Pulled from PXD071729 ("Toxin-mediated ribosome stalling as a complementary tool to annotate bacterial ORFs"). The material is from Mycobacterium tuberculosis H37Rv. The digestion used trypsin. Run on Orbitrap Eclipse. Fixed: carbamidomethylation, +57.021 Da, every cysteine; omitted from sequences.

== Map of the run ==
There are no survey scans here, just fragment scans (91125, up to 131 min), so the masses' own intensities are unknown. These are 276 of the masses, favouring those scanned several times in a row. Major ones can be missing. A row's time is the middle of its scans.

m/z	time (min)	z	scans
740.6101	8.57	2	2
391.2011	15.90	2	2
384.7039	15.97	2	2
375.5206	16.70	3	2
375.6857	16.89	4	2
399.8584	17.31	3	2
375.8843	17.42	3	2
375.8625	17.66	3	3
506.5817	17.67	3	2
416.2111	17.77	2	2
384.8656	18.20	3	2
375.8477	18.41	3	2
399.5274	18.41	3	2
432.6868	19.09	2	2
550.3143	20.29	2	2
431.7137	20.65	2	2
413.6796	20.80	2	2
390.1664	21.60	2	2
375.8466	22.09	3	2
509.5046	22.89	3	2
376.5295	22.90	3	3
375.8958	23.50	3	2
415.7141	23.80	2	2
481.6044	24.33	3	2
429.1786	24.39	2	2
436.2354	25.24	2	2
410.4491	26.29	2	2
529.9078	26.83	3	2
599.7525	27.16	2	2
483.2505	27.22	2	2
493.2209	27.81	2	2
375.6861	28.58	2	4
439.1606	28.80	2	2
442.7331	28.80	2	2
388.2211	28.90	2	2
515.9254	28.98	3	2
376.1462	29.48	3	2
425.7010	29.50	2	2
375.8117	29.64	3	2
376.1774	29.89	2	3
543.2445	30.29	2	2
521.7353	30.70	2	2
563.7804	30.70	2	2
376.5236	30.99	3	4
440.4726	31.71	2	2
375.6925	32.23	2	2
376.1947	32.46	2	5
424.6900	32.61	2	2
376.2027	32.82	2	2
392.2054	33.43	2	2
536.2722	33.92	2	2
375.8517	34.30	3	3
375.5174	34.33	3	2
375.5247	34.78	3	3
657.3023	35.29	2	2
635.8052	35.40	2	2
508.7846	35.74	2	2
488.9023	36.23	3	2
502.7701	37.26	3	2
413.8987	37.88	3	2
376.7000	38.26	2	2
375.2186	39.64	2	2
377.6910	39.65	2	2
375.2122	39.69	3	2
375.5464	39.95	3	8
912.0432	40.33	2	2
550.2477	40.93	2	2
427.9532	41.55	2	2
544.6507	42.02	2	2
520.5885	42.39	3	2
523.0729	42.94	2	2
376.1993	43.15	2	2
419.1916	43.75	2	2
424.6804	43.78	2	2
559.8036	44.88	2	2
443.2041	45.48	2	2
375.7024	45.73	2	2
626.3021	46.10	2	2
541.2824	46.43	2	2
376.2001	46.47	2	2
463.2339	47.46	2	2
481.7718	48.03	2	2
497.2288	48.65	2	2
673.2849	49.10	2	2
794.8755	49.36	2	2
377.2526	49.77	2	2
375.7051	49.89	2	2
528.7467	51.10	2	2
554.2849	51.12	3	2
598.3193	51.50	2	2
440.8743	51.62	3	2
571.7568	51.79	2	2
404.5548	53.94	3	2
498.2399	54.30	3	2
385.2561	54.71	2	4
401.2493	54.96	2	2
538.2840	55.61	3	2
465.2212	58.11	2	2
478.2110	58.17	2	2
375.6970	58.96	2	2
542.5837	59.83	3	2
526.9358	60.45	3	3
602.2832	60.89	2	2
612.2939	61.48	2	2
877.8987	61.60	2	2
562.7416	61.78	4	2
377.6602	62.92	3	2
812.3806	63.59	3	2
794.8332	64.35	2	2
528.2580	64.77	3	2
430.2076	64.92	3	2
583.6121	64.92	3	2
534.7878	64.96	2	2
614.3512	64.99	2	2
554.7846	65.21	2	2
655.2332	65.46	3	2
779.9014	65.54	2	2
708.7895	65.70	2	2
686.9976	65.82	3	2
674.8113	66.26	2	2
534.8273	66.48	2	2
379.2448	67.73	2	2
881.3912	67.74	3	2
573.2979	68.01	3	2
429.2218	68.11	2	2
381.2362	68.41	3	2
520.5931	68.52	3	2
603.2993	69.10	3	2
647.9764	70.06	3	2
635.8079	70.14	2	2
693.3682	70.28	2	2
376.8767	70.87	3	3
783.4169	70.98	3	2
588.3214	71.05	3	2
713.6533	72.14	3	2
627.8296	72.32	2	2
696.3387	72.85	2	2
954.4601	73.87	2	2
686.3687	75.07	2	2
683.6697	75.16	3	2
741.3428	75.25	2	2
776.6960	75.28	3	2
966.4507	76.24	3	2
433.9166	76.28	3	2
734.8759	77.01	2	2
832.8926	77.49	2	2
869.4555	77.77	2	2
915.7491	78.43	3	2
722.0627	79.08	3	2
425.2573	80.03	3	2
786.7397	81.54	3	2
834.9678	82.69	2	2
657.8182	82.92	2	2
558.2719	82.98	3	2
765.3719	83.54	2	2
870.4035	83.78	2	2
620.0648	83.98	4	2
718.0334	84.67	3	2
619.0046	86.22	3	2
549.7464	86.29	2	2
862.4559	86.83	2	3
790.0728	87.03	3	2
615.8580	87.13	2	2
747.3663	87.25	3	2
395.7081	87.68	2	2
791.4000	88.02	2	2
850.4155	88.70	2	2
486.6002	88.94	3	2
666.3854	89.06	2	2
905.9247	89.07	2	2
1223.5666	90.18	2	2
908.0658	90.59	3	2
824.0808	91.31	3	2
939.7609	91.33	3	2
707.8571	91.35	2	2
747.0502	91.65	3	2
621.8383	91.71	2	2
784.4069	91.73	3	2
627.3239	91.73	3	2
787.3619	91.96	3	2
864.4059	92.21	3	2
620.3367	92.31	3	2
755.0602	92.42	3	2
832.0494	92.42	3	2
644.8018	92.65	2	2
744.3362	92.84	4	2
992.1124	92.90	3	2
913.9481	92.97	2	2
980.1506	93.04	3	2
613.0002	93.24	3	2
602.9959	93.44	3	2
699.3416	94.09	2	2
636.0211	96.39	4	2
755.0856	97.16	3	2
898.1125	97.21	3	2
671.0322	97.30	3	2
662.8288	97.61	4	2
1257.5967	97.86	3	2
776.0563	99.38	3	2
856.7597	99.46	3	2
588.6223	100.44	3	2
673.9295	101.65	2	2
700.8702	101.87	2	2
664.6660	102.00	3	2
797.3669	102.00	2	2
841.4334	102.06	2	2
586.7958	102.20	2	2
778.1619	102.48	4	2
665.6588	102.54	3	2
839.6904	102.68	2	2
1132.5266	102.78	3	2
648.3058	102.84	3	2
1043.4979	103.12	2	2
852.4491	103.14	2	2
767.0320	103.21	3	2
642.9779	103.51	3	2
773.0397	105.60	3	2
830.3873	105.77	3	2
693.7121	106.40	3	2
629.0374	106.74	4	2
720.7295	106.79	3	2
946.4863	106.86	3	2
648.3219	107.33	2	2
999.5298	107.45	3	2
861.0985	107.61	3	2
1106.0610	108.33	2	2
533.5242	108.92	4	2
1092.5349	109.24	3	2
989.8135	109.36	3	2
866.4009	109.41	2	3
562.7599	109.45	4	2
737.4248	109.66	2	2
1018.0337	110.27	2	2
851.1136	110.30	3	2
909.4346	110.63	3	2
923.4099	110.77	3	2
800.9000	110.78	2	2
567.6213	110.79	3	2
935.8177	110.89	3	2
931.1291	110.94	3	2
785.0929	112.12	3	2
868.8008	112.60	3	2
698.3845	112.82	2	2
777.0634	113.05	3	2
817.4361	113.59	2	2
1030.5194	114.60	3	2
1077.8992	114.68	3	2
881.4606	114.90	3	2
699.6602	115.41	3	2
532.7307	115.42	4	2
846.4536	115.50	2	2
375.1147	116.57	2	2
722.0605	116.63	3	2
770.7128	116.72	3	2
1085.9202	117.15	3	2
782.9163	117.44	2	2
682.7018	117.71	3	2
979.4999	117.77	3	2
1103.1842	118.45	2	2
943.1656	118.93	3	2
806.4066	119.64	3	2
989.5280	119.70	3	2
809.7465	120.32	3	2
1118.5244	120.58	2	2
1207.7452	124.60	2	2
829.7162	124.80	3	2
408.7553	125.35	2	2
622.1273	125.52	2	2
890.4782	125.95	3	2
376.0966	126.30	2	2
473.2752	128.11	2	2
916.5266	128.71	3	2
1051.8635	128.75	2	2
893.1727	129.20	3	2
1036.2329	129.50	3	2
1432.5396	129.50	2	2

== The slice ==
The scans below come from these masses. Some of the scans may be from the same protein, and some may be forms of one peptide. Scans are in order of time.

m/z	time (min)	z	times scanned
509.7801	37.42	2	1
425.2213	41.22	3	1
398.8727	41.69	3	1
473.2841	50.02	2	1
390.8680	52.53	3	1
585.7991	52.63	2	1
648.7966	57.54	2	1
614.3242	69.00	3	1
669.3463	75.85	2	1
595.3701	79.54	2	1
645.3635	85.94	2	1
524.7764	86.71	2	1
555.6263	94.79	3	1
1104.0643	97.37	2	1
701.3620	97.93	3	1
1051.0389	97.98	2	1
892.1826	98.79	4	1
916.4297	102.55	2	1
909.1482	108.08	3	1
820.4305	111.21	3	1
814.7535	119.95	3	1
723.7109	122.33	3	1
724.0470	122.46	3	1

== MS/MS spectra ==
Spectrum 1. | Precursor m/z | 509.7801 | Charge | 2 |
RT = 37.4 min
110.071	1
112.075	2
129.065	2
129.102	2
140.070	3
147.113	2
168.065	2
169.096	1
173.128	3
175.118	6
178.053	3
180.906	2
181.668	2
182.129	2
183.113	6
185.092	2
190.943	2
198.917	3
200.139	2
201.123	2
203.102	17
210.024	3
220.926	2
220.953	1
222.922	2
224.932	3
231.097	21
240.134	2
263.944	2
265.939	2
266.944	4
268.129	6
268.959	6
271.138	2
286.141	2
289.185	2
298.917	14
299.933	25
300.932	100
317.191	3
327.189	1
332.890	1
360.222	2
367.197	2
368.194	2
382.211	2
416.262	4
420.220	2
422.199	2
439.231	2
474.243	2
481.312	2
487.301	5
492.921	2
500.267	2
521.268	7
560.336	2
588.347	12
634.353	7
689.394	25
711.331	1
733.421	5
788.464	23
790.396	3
Potential peptides:
* TEVTTAVAAR - 0.99
From: Probable oxidoreductase (Rv0077c, O53622)
Peak labels: y1 at 175.118, a2 at 203.102, b2 at 231.097, y3 at 317.191, y4 at 416.262, y5 at 487.301, y6 at 588.347, y7 at 689.394, y8 at 788.464

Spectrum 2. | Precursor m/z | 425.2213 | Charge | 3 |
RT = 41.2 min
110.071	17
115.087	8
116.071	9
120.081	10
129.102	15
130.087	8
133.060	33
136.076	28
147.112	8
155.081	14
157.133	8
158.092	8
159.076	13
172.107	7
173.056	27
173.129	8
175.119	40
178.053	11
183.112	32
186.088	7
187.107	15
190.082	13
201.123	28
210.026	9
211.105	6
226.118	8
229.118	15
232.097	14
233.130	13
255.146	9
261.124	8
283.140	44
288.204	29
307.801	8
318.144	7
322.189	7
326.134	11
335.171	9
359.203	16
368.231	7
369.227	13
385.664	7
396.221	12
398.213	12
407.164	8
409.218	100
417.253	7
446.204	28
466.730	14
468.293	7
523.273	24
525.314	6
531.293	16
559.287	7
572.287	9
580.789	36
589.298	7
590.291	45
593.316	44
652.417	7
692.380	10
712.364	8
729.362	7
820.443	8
Potential peptides:
* LDLDARPSSGSR - 0.99
From: Putative fatty-acid--CoA ligase fadD25 (fadD25, P9WQ45)
Peak labels: y1-NH3 at 158.092, y1 at 175.119, a2 at 201.123, b2-H2O at 211.105, b2 at 229.118, y8^2 at 409.218, y9^2 at 466.730, y10^2 at 523.273, y11^2 at 580.789, y6 at 590.291, y7-NH3 at 729.362

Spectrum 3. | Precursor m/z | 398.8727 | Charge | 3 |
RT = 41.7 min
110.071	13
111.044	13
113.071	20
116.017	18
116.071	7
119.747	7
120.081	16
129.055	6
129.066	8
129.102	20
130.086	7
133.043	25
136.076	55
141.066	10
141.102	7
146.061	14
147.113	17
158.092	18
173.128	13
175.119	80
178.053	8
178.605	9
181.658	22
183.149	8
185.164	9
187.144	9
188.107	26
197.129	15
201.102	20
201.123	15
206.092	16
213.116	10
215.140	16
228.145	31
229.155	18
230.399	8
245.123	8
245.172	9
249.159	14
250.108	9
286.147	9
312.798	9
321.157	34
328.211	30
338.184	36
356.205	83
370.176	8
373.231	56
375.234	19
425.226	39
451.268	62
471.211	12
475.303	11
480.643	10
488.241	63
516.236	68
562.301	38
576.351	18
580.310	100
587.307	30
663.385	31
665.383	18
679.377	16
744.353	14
Potential peptides:
* RAQCVELYR - 0.99
From: Putative fatty-acid--CoA ligase fadD25 (fadD25, P9WQ45)
Peak labels: immonium C(cam) at 133.043, immonium Y at 136.076, y1-NH3 at 158.092, y1 at 175.119, b3^2 at 178.605, b2 at 228.145, b4-NH3^2 at 250.108, y2-NH3 at 321.157, a3 at 328.211, y2 at 338.184, b3 at 356.205, y3 at 451.268, a4 at 488.241, b4 at 516.236, y4-H2O at 562.301, y4 at 580.310, y5 at 679.377, b6 at 744.353

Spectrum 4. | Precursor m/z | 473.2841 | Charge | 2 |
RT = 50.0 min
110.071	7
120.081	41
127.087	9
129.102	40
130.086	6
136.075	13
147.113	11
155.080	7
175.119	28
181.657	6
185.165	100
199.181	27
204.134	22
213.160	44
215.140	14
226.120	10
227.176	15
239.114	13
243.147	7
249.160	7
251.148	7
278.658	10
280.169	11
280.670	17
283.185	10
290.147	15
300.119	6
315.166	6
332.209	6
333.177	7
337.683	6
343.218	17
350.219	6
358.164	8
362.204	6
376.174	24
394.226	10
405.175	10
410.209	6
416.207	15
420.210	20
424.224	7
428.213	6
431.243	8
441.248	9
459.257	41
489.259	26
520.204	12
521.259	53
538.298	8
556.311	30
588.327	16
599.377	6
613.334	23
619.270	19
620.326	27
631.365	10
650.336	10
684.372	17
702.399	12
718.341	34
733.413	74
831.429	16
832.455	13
Potential peptides:
* LVIVTSEGK - 0.99
From: UTP--glucose-1-phosphate uridylyltransferase (galU, O05576)
Peak labels: y1-H2O at 129.102, y1-NH3 at 130.086, y1 at 147.113, a2 at 185.165, y2 at 204.134, b2 at 213.160, y3-H2O at 315.166, y3 at 333.177, y4 at 420.210, y5 at 521.259, y6 at 620.326, y7 at 733.413
Further peaks fit a co-eluting peptide: THHLVFAGPPGTGK/3 at m/z 473.59, with b2 at 239.114, y4 at 362.204, b3 at 376.174, y5 at 459.257, b4 at 489.259, y6 at 556.311, b5 at 588.327, y7 at 613.334, y8 at 684.372

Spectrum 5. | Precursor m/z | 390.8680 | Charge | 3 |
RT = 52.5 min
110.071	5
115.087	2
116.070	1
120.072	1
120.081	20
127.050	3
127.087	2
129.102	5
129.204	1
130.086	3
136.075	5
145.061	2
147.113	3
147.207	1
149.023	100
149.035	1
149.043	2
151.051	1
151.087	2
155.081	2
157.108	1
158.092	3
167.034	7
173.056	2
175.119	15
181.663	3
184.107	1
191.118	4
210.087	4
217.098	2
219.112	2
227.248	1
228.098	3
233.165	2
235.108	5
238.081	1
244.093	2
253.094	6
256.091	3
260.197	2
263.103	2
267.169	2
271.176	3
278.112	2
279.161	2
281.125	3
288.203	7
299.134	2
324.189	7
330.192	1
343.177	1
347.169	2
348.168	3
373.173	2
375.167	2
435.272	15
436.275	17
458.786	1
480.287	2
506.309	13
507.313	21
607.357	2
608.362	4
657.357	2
Potential peptides:
* HDLGNPGGYLK - 0.90
From: UTP--glucose-1-phosphate uridylyltransferase (galU, O05576)
Peak labels: immonium H at 110.071, b2^2 at 127.050, y1-H2O at 129.102, y1-NH3 at 130.086, immonium Y at 136.075, y1 at 147.113, b2 at 253.094, y2 at 260.197, b3-H2O at 348.168, y4 at 480.287

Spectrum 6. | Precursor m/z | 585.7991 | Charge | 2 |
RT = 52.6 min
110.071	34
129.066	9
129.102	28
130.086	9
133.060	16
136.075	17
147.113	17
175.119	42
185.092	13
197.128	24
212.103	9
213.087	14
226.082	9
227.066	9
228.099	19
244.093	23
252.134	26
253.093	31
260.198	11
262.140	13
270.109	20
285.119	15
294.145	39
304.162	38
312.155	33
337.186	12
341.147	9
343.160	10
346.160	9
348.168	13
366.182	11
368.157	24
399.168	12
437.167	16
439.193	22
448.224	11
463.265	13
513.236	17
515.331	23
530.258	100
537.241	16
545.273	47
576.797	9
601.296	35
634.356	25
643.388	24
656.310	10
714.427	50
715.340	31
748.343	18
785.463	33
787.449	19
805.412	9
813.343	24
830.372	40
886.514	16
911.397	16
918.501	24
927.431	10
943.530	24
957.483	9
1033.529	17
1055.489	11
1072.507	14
The same neutral mass as scan 5, in a different charge state and at about the same time. Shared peaks include that scan's b2, y1 and y2.
Potential peptides:
* HDLGNPGGYLK - 0.99
From: UTP--glucose-1-phosphate uridylyltransferase (galU, O05576)
Peak labels: immonium H at 110.071, y1-H2O at 129.102, y1-NH3 at 130.086, immonium Y at 136.075, y1 at 147.113, internal PGG at 212.103, b2 at 253.093, y2 at 260.198, b7^2 at 346.160, b3-H2O at 348.168, b3 at 366.182, b5 at 537.241, precursor-H2O^2 at 576.797, y6 at 634.356, b8 at 748.343, y8 at 805.412, b9 at 911.397, y9 at 918.501, y10 at 1033.529

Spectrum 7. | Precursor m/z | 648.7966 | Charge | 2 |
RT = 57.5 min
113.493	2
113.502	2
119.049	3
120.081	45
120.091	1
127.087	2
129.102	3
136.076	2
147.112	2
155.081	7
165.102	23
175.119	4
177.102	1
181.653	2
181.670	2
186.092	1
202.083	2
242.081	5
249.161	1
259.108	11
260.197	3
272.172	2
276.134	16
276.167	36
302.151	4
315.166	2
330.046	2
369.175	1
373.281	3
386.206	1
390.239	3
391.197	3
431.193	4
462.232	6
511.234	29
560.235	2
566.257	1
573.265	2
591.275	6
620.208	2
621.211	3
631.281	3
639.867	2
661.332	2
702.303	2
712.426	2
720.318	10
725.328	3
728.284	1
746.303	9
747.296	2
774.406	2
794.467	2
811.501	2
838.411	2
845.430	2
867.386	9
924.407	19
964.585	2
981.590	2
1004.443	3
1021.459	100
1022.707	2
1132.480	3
Potential peptides:
* FQPGFEEADTR - 0.99
From: Probable carboxylic ester hydrolase LipM (lipM, Q50681)
Peak labels: immonium F at 120.081, internal PG-CO at 127.087, internal PG at 155.081, y1 at 175.119, b2-NH3 at 259.108, b2 at 276.134, y2 at 276.167, internal PGF at 302.151, y3 at 391.197, internal PGFE at 431.193, y4 at 462.232, y9^2 at 511.234, internal PGFEE at 560.235, y10-H2O^2 at 566.257, y5-H2O at 573.265, y5 at 591.275, y6-H2O at 702.303, y6 at 720.318, y7 at 867.386, y8 at 924.407, y9-NH3 at 1004.443, y9 at 1021.459

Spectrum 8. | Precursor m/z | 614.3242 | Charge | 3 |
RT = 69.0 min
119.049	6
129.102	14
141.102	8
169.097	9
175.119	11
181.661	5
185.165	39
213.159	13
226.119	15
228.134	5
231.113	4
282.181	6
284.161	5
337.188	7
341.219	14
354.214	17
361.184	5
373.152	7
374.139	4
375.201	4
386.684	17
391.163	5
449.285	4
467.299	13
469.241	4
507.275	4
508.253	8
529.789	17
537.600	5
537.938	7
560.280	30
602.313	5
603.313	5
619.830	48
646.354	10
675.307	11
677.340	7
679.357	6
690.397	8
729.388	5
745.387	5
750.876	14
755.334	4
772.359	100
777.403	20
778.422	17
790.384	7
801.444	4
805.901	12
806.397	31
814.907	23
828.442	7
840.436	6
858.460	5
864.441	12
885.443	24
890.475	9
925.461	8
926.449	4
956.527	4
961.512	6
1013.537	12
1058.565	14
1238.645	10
Potential peptides:
* IVQFDPQKLPDGQAER - 0.99
From: Putative fatty-acid--CoA ligase fadD25 (fadD25, P9WQ45)
Peak labels: y1 at 175.119, a2 at 185.165, b2 at 213.159, internal PQ at 226.119, internal VQ at 228.134, b3 at 341.219, internal PQK at 354.214, y3 at 375.201, y7^2 at 386.684, internal QFD at 391.163, internal PQKL at 467.299, internal DPQK at 469.241, y9^2 at 507.275, y5 at 560.280, b5 at 603.313, y11^2 at 619.830, y6 at 675.307, y12^2 at 677.340, y13^2 at 750.876, y7-NH3 at 755.334, y7 at 772.359, y14-H2O^2 at 805.901, y14-NH3^2 at 806.397, y14^2 at 814.907, y15^2 at 864.441, y8 at 885.443, b8 at 956.527, y9 at 1013.537, y11 at 1238.645

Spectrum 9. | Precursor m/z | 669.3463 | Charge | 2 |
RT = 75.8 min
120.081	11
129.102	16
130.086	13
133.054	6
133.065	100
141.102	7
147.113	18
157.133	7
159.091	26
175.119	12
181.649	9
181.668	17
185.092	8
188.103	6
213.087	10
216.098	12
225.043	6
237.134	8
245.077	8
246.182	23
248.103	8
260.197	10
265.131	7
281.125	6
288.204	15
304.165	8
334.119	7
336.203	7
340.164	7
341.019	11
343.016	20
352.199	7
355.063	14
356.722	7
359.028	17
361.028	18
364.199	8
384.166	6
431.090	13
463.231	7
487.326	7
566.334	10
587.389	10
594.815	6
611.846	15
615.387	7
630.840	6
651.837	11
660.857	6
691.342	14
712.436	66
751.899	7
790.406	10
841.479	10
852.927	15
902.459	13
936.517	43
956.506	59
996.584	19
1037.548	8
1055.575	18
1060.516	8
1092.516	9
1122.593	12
Potential peptides:
* NTWPDHIIDVK - 0.90
From: Probable carboxylic ester hydrolase LipM (lipM, Q50681)
Peak labels: y1-H2O at 129.102, y1-NH3 at 130.086, y1 at 147.113, immonium W at 159.091, a2 at 188.103, b2 at 216.098, y2 at 246.182, b3-H2O at 384.166, y8 at 936.517, b9 at 1092.516, y9 at 1122.593

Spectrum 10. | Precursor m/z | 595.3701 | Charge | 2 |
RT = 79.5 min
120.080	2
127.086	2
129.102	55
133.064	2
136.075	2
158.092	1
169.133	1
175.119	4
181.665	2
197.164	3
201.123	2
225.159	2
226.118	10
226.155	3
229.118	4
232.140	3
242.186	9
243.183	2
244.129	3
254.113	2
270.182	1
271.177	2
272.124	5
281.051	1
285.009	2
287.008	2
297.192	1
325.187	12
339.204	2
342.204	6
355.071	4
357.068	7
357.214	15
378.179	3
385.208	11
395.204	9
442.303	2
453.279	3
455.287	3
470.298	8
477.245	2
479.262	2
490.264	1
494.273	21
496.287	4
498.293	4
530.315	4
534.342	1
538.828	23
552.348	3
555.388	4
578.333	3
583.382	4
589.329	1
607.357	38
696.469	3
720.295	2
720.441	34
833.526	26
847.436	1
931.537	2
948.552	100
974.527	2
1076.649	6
Potential peptides:
* IKDLLIVYGR - 0.99
From: Putative fatty-acid--CoA ligase fadD25 (fadD25, P9WQ45) (or a close relative)
Peak labels: immonium Y at 136.075, y1-NH3 at 158.092, y1 at 175.119, internal DL-CO at 201.123, b2-NH3 at 225.159, internal DL at 229.118, y2 at 232.140, b2 at 242.186, internal KD at 244.129, b3-H2O at 339.204, internal DLL at 342.204, b3 at 357.214, y3-NH3 at 378.179, y3 at 395.204, a4 at 442.303, internal DLLI at 455.287, b4 at 470.298, y4-NH3 at 477.245, y4 at 494.273, y9-NH3^2 at 530.315, y9^2 at 538.828, a5 at 555.388, b5 at 583.382, y5 at 607.357, b6 at 696.469, y6 at 720.441, y7 at 833.526, y8 at 948.552, y9 at 1076.649

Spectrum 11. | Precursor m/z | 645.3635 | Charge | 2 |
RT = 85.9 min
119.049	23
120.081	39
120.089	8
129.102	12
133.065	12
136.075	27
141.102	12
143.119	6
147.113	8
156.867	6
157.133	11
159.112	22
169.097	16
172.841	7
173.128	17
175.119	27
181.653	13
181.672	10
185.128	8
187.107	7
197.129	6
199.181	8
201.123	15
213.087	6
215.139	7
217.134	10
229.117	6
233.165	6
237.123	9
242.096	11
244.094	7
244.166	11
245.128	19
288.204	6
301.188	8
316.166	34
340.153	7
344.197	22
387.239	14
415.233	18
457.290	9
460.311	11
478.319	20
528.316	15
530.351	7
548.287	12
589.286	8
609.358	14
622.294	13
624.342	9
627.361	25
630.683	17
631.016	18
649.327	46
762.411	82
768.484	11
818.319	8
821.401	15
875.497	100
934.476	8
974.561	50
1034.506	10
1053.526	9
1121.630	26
Potential peptides:
* APFVLLTSNATR - 0.99
From: AAA+ ATPase domain-containing protein (Rv2426c, P71922)
Peak labels: immonium F at 120.081, a2 at 141.102, b2 at 169.097, y1 at 175.119, internal LT-H2O at 197.129, internal LT at 215.139, internal PF-CO at 217.134, internal PF at 245.128, b3 at 316.166, internal PFV at 344.197, a4 at 387.239, b4 at 415.233, b5 at 528.316, y6 at 649.327, y7 at 762.411, y8 at 875.497, y9 at 974.561, y10 at 1121.630

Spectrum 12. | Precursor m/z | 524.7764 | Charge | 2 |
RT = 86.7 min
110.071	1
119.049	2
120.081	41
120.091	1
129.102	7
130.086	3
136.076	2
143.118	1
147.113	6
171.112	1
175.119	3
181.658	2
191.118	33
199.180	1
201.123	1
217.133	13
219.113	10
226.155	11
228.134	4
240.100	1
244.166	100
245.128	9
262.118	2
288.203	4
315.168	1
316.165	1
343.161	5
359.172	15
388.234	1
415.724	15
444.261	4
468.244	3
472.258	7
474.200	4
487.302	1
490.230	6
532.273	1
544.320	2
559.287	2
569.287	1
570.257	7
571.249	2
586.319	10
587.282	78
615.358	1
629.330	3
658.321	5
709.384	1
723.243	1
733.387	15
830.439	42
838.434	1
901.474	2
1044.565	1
Potential peptides:
* FAPFNLDPK - 0.99
From: Putative fatty-acid--CoA ligase fadD25 (fadD25, P9WQ45)
Peak labels: immonium F at 120.081, y1-H2O at 129.102, y1-NH3 at 130.086, y1 at 147.113, a2 at 191.118, internal PF-CO at 217.133, b2 at 219.113, y2-H2O at 226.155, internal NL at 228.134, y2 at 244.166, internal PF at 245.128, internal FN at 262.118, b3 at 316.165, internal NLD at 343.161, internal PFN at 359.172, y7^2 at 415.724, internal PFNL at 472.258, internal FNLD at 490.230, y5-NH3 at 569.287, y5 at 586.319, internal PFNLD at 587.282, y6 at 733.387, y7 at 830.439, y8 at 901.474

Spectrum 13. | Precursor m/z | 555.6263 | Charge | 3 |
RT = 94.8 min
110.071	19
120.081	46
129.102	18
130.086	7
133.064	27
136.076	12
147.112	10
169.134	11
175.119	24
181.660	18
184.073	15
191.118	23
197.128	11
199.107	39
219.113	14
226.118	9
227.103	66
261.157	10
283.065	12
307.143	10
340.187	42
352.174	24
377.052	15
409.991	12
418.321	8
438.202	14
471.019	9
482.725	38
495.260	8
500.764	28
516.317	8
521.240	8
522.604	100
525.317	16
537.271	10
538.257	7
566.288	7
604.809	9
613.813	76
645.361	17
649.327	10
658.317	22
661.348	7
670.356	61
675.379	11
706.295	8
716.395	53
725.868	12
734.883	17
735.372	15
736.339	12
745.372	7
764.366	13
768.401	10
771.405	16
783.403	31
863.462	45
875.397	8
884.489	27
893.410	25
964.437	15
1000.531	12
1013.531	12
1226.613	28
Potential peptides:
* VPELPEHFAEELVR - 0.99
From: AAA+ ATPase domain-containing protein (Rv2426c, P71922)
Peak labels: immonium H at 110.071, immonium F at 120.081, a2 at 169.134, y1 at 175.119, b2 at 197.128, internal PEL at 340.187, y8^2 at 500.764, y4 at 516.317, y13^3 at 522.604, b10-H2O^2 at 566.288, y10-H2O^2 at 604.809, y10^2 at 613.813, y5 at 645.361, y11-H2O^2 at 661.348, y11^2 at 670.356, y6 at 716.395, y12-H2O^2 at 725.868, y12^2 at 734.883, y13^2 at 783.403, y7 at 863.462, y8 at 1000.531, y10 at 1226.613

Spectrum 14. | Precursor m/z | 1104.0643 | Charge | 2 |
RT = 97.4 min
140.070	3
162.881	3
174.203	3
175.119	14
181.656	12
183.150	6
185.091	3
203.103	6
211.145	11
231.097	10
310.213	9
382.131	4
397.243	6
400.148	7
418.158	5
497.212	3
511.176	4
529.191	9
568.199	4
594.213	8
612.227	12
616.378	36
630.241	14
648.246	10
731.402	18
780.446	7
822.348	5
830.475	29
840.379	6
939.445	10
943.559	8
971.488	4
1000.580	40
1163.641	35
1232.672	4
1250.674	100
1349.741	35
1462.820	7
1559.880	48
Potential peptides:
* TESDGGTPLVSYGIVDTQLVR - 0.99
From: Putative fatty-acid--CoA ligase fadD25 (fadD25, P9WQ45)
Peak labels: y1 at 175.119, internal PL-CO at 183.150, a2 at 203.103, internal PL at 211.145, b2 at 231.097, internal PLV at 310.213, internal PLVS at 397.243, b6-H2O at 529.191, y5 at 616.378, b7-H2O at 630.241, b7 at 648.246, y6 at 731.402, y14^2 at 780.446, y7 at 830.475, b9-H2O at 840.379, b10-H2O at 939.445, y8 at 943.559, y9 at 1000.580, y10 at 1163.641, y11-H2O at 1232.672, y11 at 1250.674, y12 at 1349.741, y13 at 1462.820, y14 at 1559.880

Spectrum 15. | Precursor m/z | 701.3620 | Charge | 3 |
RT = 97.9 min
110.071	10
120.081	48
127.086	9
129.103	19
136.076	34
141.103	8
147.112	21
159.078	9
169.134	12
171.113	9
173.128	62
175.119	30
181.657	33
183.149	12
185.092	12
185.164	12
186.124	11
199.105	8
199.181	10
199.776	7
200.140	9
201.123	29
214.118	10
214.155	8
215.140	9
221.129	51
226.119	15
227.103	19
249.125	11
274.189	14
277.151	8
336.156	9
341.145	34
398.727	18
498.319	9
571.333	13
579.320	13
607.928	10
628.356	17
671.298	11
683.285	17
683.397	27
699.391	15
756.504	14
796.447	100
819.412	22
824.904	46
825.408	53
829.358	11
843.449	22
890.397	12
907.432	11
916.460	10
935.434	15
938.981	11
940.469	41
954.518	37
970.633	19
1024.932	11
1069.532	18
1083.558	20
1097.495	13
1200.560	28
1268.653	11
Potential peptides:
* TFSATIVNPSEGTPAGPWLR at M+1 - 0.90
From: Putative fatty-acid--CoA ligase fadD25 (fadD25, P9WQ45)
Peak labels: immonium F at 120.081, y1 at 175.119, a2 at 221.129, internal PAG at 226.119, b2 at 249.125, b3 at 336.156, y7^2 at 398.727, y4 at 571.333, y5 at 628.356, y6 at 699.391, y7 at 796.447, y9 at 954.518, y10 at 1083.558

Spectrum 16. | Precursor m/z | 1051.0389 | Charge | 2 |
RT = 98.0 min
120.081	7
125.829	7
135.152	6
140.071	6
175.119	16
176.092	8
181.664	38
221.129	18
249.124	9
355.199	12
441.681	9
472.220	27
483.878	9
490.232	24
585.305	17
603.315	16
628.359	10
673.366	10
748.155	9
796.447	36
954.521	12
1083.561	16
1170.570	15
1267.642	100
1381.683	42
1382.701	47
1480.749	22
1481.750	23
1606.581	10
Potential peptides:
* TFSATIVNPSEGTPAGPWLR - 0.99
From: Putative fatty-acid--CoA ligase fadD25 (fadD25, P9WQ45)
Peak labels: immonium F at 120.081, y1 at 175.119, a2 at 221.129, b2 at 249.124, b5-H2O at 490.232, b6-H2O at 603.315, y5 at 628.359, y7 at 796.447, y9 at 954.521, y10 at 1083.561, y12 at 1267.642, y13 at 1381.683, y14 at 1480.749, y14 13C at 1481.750

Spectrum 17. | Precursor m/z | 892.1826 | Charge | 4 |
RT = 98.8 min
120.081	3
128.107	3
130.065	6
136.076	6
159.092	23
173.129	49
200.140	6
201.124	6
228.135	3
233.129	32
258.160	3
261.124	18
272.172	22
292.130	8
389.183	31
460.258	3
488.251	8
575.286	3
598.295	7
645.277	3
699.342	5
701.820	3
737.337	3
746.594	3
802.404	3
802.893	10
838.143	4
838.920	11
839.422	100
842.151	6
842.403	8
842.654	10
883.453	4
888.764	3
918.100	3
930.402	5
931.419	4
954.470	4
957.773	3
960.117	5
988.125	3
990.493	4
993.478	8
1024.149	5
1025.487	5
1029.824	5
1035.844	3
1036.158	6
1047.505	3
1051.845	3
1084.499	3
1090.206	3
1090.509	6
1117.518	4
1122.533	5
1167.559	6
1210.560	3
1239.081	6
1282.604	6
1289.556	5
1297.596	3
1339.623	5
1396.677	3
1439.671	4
Potential peptides: unassigned

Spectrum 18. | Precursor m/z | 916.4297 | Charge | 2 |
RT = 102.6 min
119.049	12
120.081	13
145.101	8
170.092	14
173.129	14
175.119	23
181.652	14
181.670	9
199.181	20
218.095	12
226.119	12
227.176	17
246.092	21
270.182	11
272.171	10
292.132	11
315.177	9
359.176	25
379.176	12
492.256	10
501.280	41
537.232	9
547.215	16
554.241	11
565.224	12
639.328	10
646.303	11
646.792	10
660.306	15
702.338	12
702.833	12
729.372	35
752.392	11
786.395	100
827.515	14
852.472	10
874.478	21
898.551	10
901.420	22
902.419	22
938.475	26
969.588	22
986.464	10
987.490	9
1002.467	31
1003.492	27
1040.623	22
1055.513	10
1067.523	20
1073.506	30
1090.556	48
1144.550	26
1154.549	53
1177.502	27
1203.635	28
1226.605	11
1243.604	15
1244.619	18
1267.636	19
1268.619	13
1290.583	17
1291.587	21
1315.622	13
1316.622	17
Potential peptides:
* TGDSGFLSEGELFIM(ox)GR - 0.99
From: Putative fatty-acid--CoA ligase fadD25 (fadD25, P9WQ45)
Peak labels: immonium F at 120.081, y1 at 175.119, y3-CH4SO at 315.177, y3 at 379.176, y4 at 492.256, a6 at 537.232, b6-H2O at 547.215, b6 at 565.224, y5 at 639.328, y8-CH4SO at 874.478, y8 at 938.475, y9 at 1067.523, y10-CH4SO at 1090.556, y10 at 1154.549, y11-CH4SO at 1203.635, y11 at 1267.636
Further peaks fit a co-eluting peptide: NMITGAAQM(ox)DGAILVVAATDGPMPQTR/3 at m/z 915.78, with b2 at 246.092, b3 at 359.176, y4 at 501.280, y6 at 729.372, y7 at 786.395, y8 at 901.420, y9 at 1002.467, y10 at 1073.506, b12 at 1177.502, y12 at 1243.604, b13 at 1290.583

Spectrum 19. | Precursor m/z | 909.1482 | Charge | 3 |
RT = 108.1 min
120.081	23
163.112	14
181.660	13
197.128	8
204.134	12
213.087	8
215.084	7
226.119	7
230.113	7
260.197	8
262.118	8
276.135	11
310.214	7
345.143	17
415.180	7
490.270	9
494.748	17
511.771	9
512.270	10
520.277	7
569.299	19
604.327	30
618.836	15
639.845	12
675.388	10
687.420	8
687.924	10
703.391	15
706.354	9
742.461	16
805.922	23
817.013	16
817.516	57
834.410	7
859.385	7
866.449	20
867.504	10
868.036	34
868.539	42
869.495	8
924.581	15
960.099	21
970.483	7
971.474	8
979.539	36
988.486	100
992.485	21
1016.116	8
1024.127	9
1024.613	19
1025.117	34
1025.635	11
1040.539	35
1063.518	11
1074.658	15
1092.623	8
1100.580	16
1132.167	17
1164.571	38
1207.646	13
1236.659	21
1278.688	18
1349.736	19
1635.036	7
Potential peptides:
* RPDLDLTGTAPVLFQIPGGAWTTGNK - 0.90
From: Probable carboxylic ester hydrolase LipM (lipM, Q50681)
Peak labels: immonium F at 120.081, internal GTA at 230.113, internal PVL at 310.214, y10^2 at 494.748, b10-H2O^2 at 511.771, b10-H2O^2 13C at 512.270, y5 at 520.277, b11^2 at 569.299, b12^2 at 618.836, y6 at 706.354, y8 at 834.410, b16^2 at 869.495, y10-H2O at 970.483, y10-NH3 at 971.474, y10 at 988.486, b10 at 1040.539, b12 at 1236.659, b13 at 1349.736

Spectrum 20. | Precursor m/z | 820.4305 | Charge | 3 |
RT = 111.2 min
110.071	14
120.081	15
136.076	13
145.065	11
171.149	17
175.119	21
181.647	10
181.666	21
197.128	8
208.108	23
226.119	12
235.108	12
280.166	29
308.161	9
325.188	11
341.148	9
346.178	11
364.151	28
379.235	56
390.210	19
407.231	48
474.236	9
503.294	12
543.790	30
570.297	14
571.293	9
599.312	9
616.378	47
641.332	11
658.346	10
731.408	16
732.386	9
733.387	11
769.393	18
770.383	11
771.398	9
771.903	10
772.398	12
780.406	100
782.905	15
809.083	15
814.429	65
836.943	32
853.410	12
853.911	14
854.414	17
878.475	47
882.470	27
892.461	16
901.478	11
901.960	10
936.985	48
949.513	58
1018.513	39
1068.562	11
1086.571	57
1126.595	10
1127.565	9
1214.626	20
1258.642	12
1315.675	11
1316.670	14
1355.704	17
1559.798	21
Potential peptides:
* QPVVYAELPFTQHAFDLLGSAR - 0.99
From: Probable carboxylic ester hydrolase LipM (lipM, Q50681)
Peak labels: immonium H at 110.071, immonium F at 120.081, immonium Y at 136.076, y1 at 175.119, internal PV at 197.128, b2-H2O at 208.108, b2 at 226.119, internal YA at 235.108, b3-NH3 at 308.161, b3 at 325.188, internal PFT at 346.178, internal YAE at 364.151, y4 at 390.210, b4-NH3 at 407.231, internal PFTQ at 474.236, y5 at 503.294, y10^2 at 543.790, b5-NH3 at 570.297, y11-NH3^2 at 599.312, y6 at 616.378, b6-NH3 at 641.332, y7 at 731.408, b7-H2O at 769.393, y14-H2O^2 at 771.398, y14-H2O^2 13C at 771.903, y14-H2O^2 13C2 at 772.398, y14^2 at 780.406, precursor-H2O^3 at 814.429, y15^2 at 836.943, y8 at 878.475, b8-H2O at 882.470, y16-H2O^2 at 892.461, y17^2 at 936.985, y9 at 949.513, y18^2 at 1018.513, y10-H2O at 1068.562, y10 at 1086.571, b10-H2O at 1126.595, y11 at 1214.626, y12 at 1315.675, y12 13C at 1316.670, b12-H2O at 1355.704, y14 at 1559.798

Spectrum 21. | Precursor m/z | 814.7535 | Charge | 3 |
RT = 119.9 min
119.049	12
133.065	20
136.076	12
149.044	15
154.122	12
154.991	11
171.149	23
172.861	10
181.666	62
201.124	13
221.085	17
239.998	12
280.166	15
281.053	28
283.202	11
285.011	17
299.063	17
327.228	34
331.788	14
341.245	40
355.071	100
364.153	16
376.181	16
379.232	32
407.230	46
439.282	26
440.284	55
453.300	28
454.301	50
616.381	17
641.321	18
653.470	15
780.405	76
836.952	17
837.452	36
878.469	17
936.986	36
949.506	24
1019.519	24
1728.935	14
Compared with scan 20, the neutral mass is about 17.03 Da lighter. The peaks in common include scan 20's y6, y8, y9, y14^2, y15^2 and y17^2.
Potential peptides:
* (pyro)-QPVVYAELPFTQHAFDLLGSAR - 0.90
From: Probable carboxylic ester hydrolase LipM (lipM, Q50681)
Peak labels: immonium Y at 136.076, a3 at 280.166, internal YAE at 364.153, a4 at 379.232, b4 at 407.230, y6 at 616.381, b6 at 641.321, y14^2 at 780.405, y15^2 at 836.952, y8 at 878.469, y17^2 at 936.986, y9 at 949.506

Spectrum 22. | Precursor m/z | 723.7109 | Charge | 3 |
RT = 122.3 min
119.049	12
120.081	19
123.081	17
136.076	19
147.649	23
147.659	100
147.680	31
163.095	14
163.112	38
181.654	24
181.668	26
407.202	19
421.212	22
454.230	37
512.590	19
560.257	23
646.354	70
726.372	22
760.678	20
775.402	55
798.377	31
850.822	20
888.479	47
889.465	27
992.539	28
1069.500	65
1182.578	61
Potential peptides:
* DGVVAHFVEDLVLEGTLEAR - 0.90
From: UTP--glucose-1-phosphate uridylyltransferase (galU, O05576)
Peak labels: immonium F at 120.081, y6 at 646.354, y7 at 775.402, y8 at 888.479, b10 at 1069.500, b11 at 1182.578

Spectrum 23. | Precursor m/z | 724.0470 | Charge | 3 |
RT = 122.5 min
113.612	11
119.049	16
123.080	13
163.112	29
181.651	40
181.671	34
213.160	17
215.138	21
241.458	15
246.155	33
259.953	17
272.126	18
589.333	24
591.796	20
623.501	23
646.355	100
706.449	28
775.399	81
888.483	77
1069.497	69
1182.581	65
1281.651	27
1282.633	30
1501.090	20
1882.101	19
Potential peptides:
* DGVVAHFVEDLVLEGTLEAR at M+1 - 0.90
From: UTP--glucose-1-phosphate uridylyltransferase (galU, O05576)
Peak labels: internal LV at 213.160, internal TL at 215.138, y2 at 246.155, b3 at 272.126, y5 at 589.333, b11^2 at 591.796, y6 at 646.355, y7 at 775.399, y8 at 888.483, b10 at 1069.497, b11 at 1182.581, b12 at 1281.651

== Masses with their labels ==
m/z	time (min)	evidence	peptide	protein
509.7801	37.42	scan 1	TEVTTAVAAR	Probable oxidoreductase (O53622)
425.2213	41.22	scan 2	LDLDARPSSGSR	fadD25
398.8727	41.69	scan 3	RAQCVELYR	fadD25
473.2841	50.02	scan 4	LVIVTSEGK	galU
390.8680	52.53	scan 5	HDLGNPGGYLK	galU
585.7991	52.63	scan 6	HDLGNPGGYLK	galU
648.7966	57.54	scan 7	FQPGFEEADTR	lipM
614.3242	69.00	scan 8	IVQFDPQKLPDGQAER	fadD25
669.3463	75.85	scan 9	NTWPDHIIDVK	lipM
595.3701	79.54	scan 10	IKDLLIVYGR	fadD25 (or a close relative)
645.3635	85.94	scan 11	APFVLLTSNATR	AAA+ ATPase domain-containing protein (P71922)
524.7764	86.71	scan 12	FAPFNLDPK	fadD25
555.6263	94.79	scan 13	VPELPEHFAEELVR	AAA+ ATPase domain-containing protein (P71922)
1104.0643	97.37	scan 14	TESDGGTPLVSYGIVDTQLVR	fadD25
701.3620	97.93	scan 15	TFSATIVNPSEGTPAGPWLR at M+1	fadD25
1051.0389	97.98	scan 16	TFSATIVNPSEGTPAGPWLR	fadD25
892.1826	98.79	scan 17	unknown	-
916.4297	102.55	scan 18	TGDSGFLSEGELFIM(ox)GR	fadD25
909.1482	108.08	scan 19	RPDLDLTGTAPVLFQIPGGAWTTGNK	lipM
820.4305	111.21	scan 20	QPVVYAELPFTQHAFDLLGSAR	lipM
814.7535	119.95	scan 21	(pyro)-QPVVYAELPFTQHAFDLLGSAR	lipM
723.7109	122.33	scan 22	DGVVAHFVEDLVLEGTLEAR	galU
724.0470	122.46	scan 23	DGVVAHFVEDLVLEGTLEAR at M+1	galU

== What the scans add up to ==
- Scans 2, 3, 8, 10, 12, 14, 15, 16 and 18: 8 peptides of Putative fatty-acid--CoA ligase fadD25 (fadD25, P9WQ45). These scans cover residues 149-160, 319-327, 353-389, 428-474 and 566-574 of its 583 residues. 1 of the peptides could also come from a close relative.
- Scans 4, 5, 6, 22 and 23: 3 peptides of UTP--glucose-1-phosphate uridylyltransferase (galU, O05576). These scans cover residues 58-86 and 267-277 of its 306 residues.
- Scans 7, 9, 19, 20 and 21: 4 peptides of Probable carboxylic ester hydrolase LipM (lipM, Q50681). These scans cover residues 171-196, 225-235, 279-289 and 378-399 of its 431 residues.
- Scans 11 and 13: 2 peptides of AAA+ ATPase domain-containing protein (Rv2426c, P71922). These scans cover residues 173-184 and 215-228 of its 291 residues.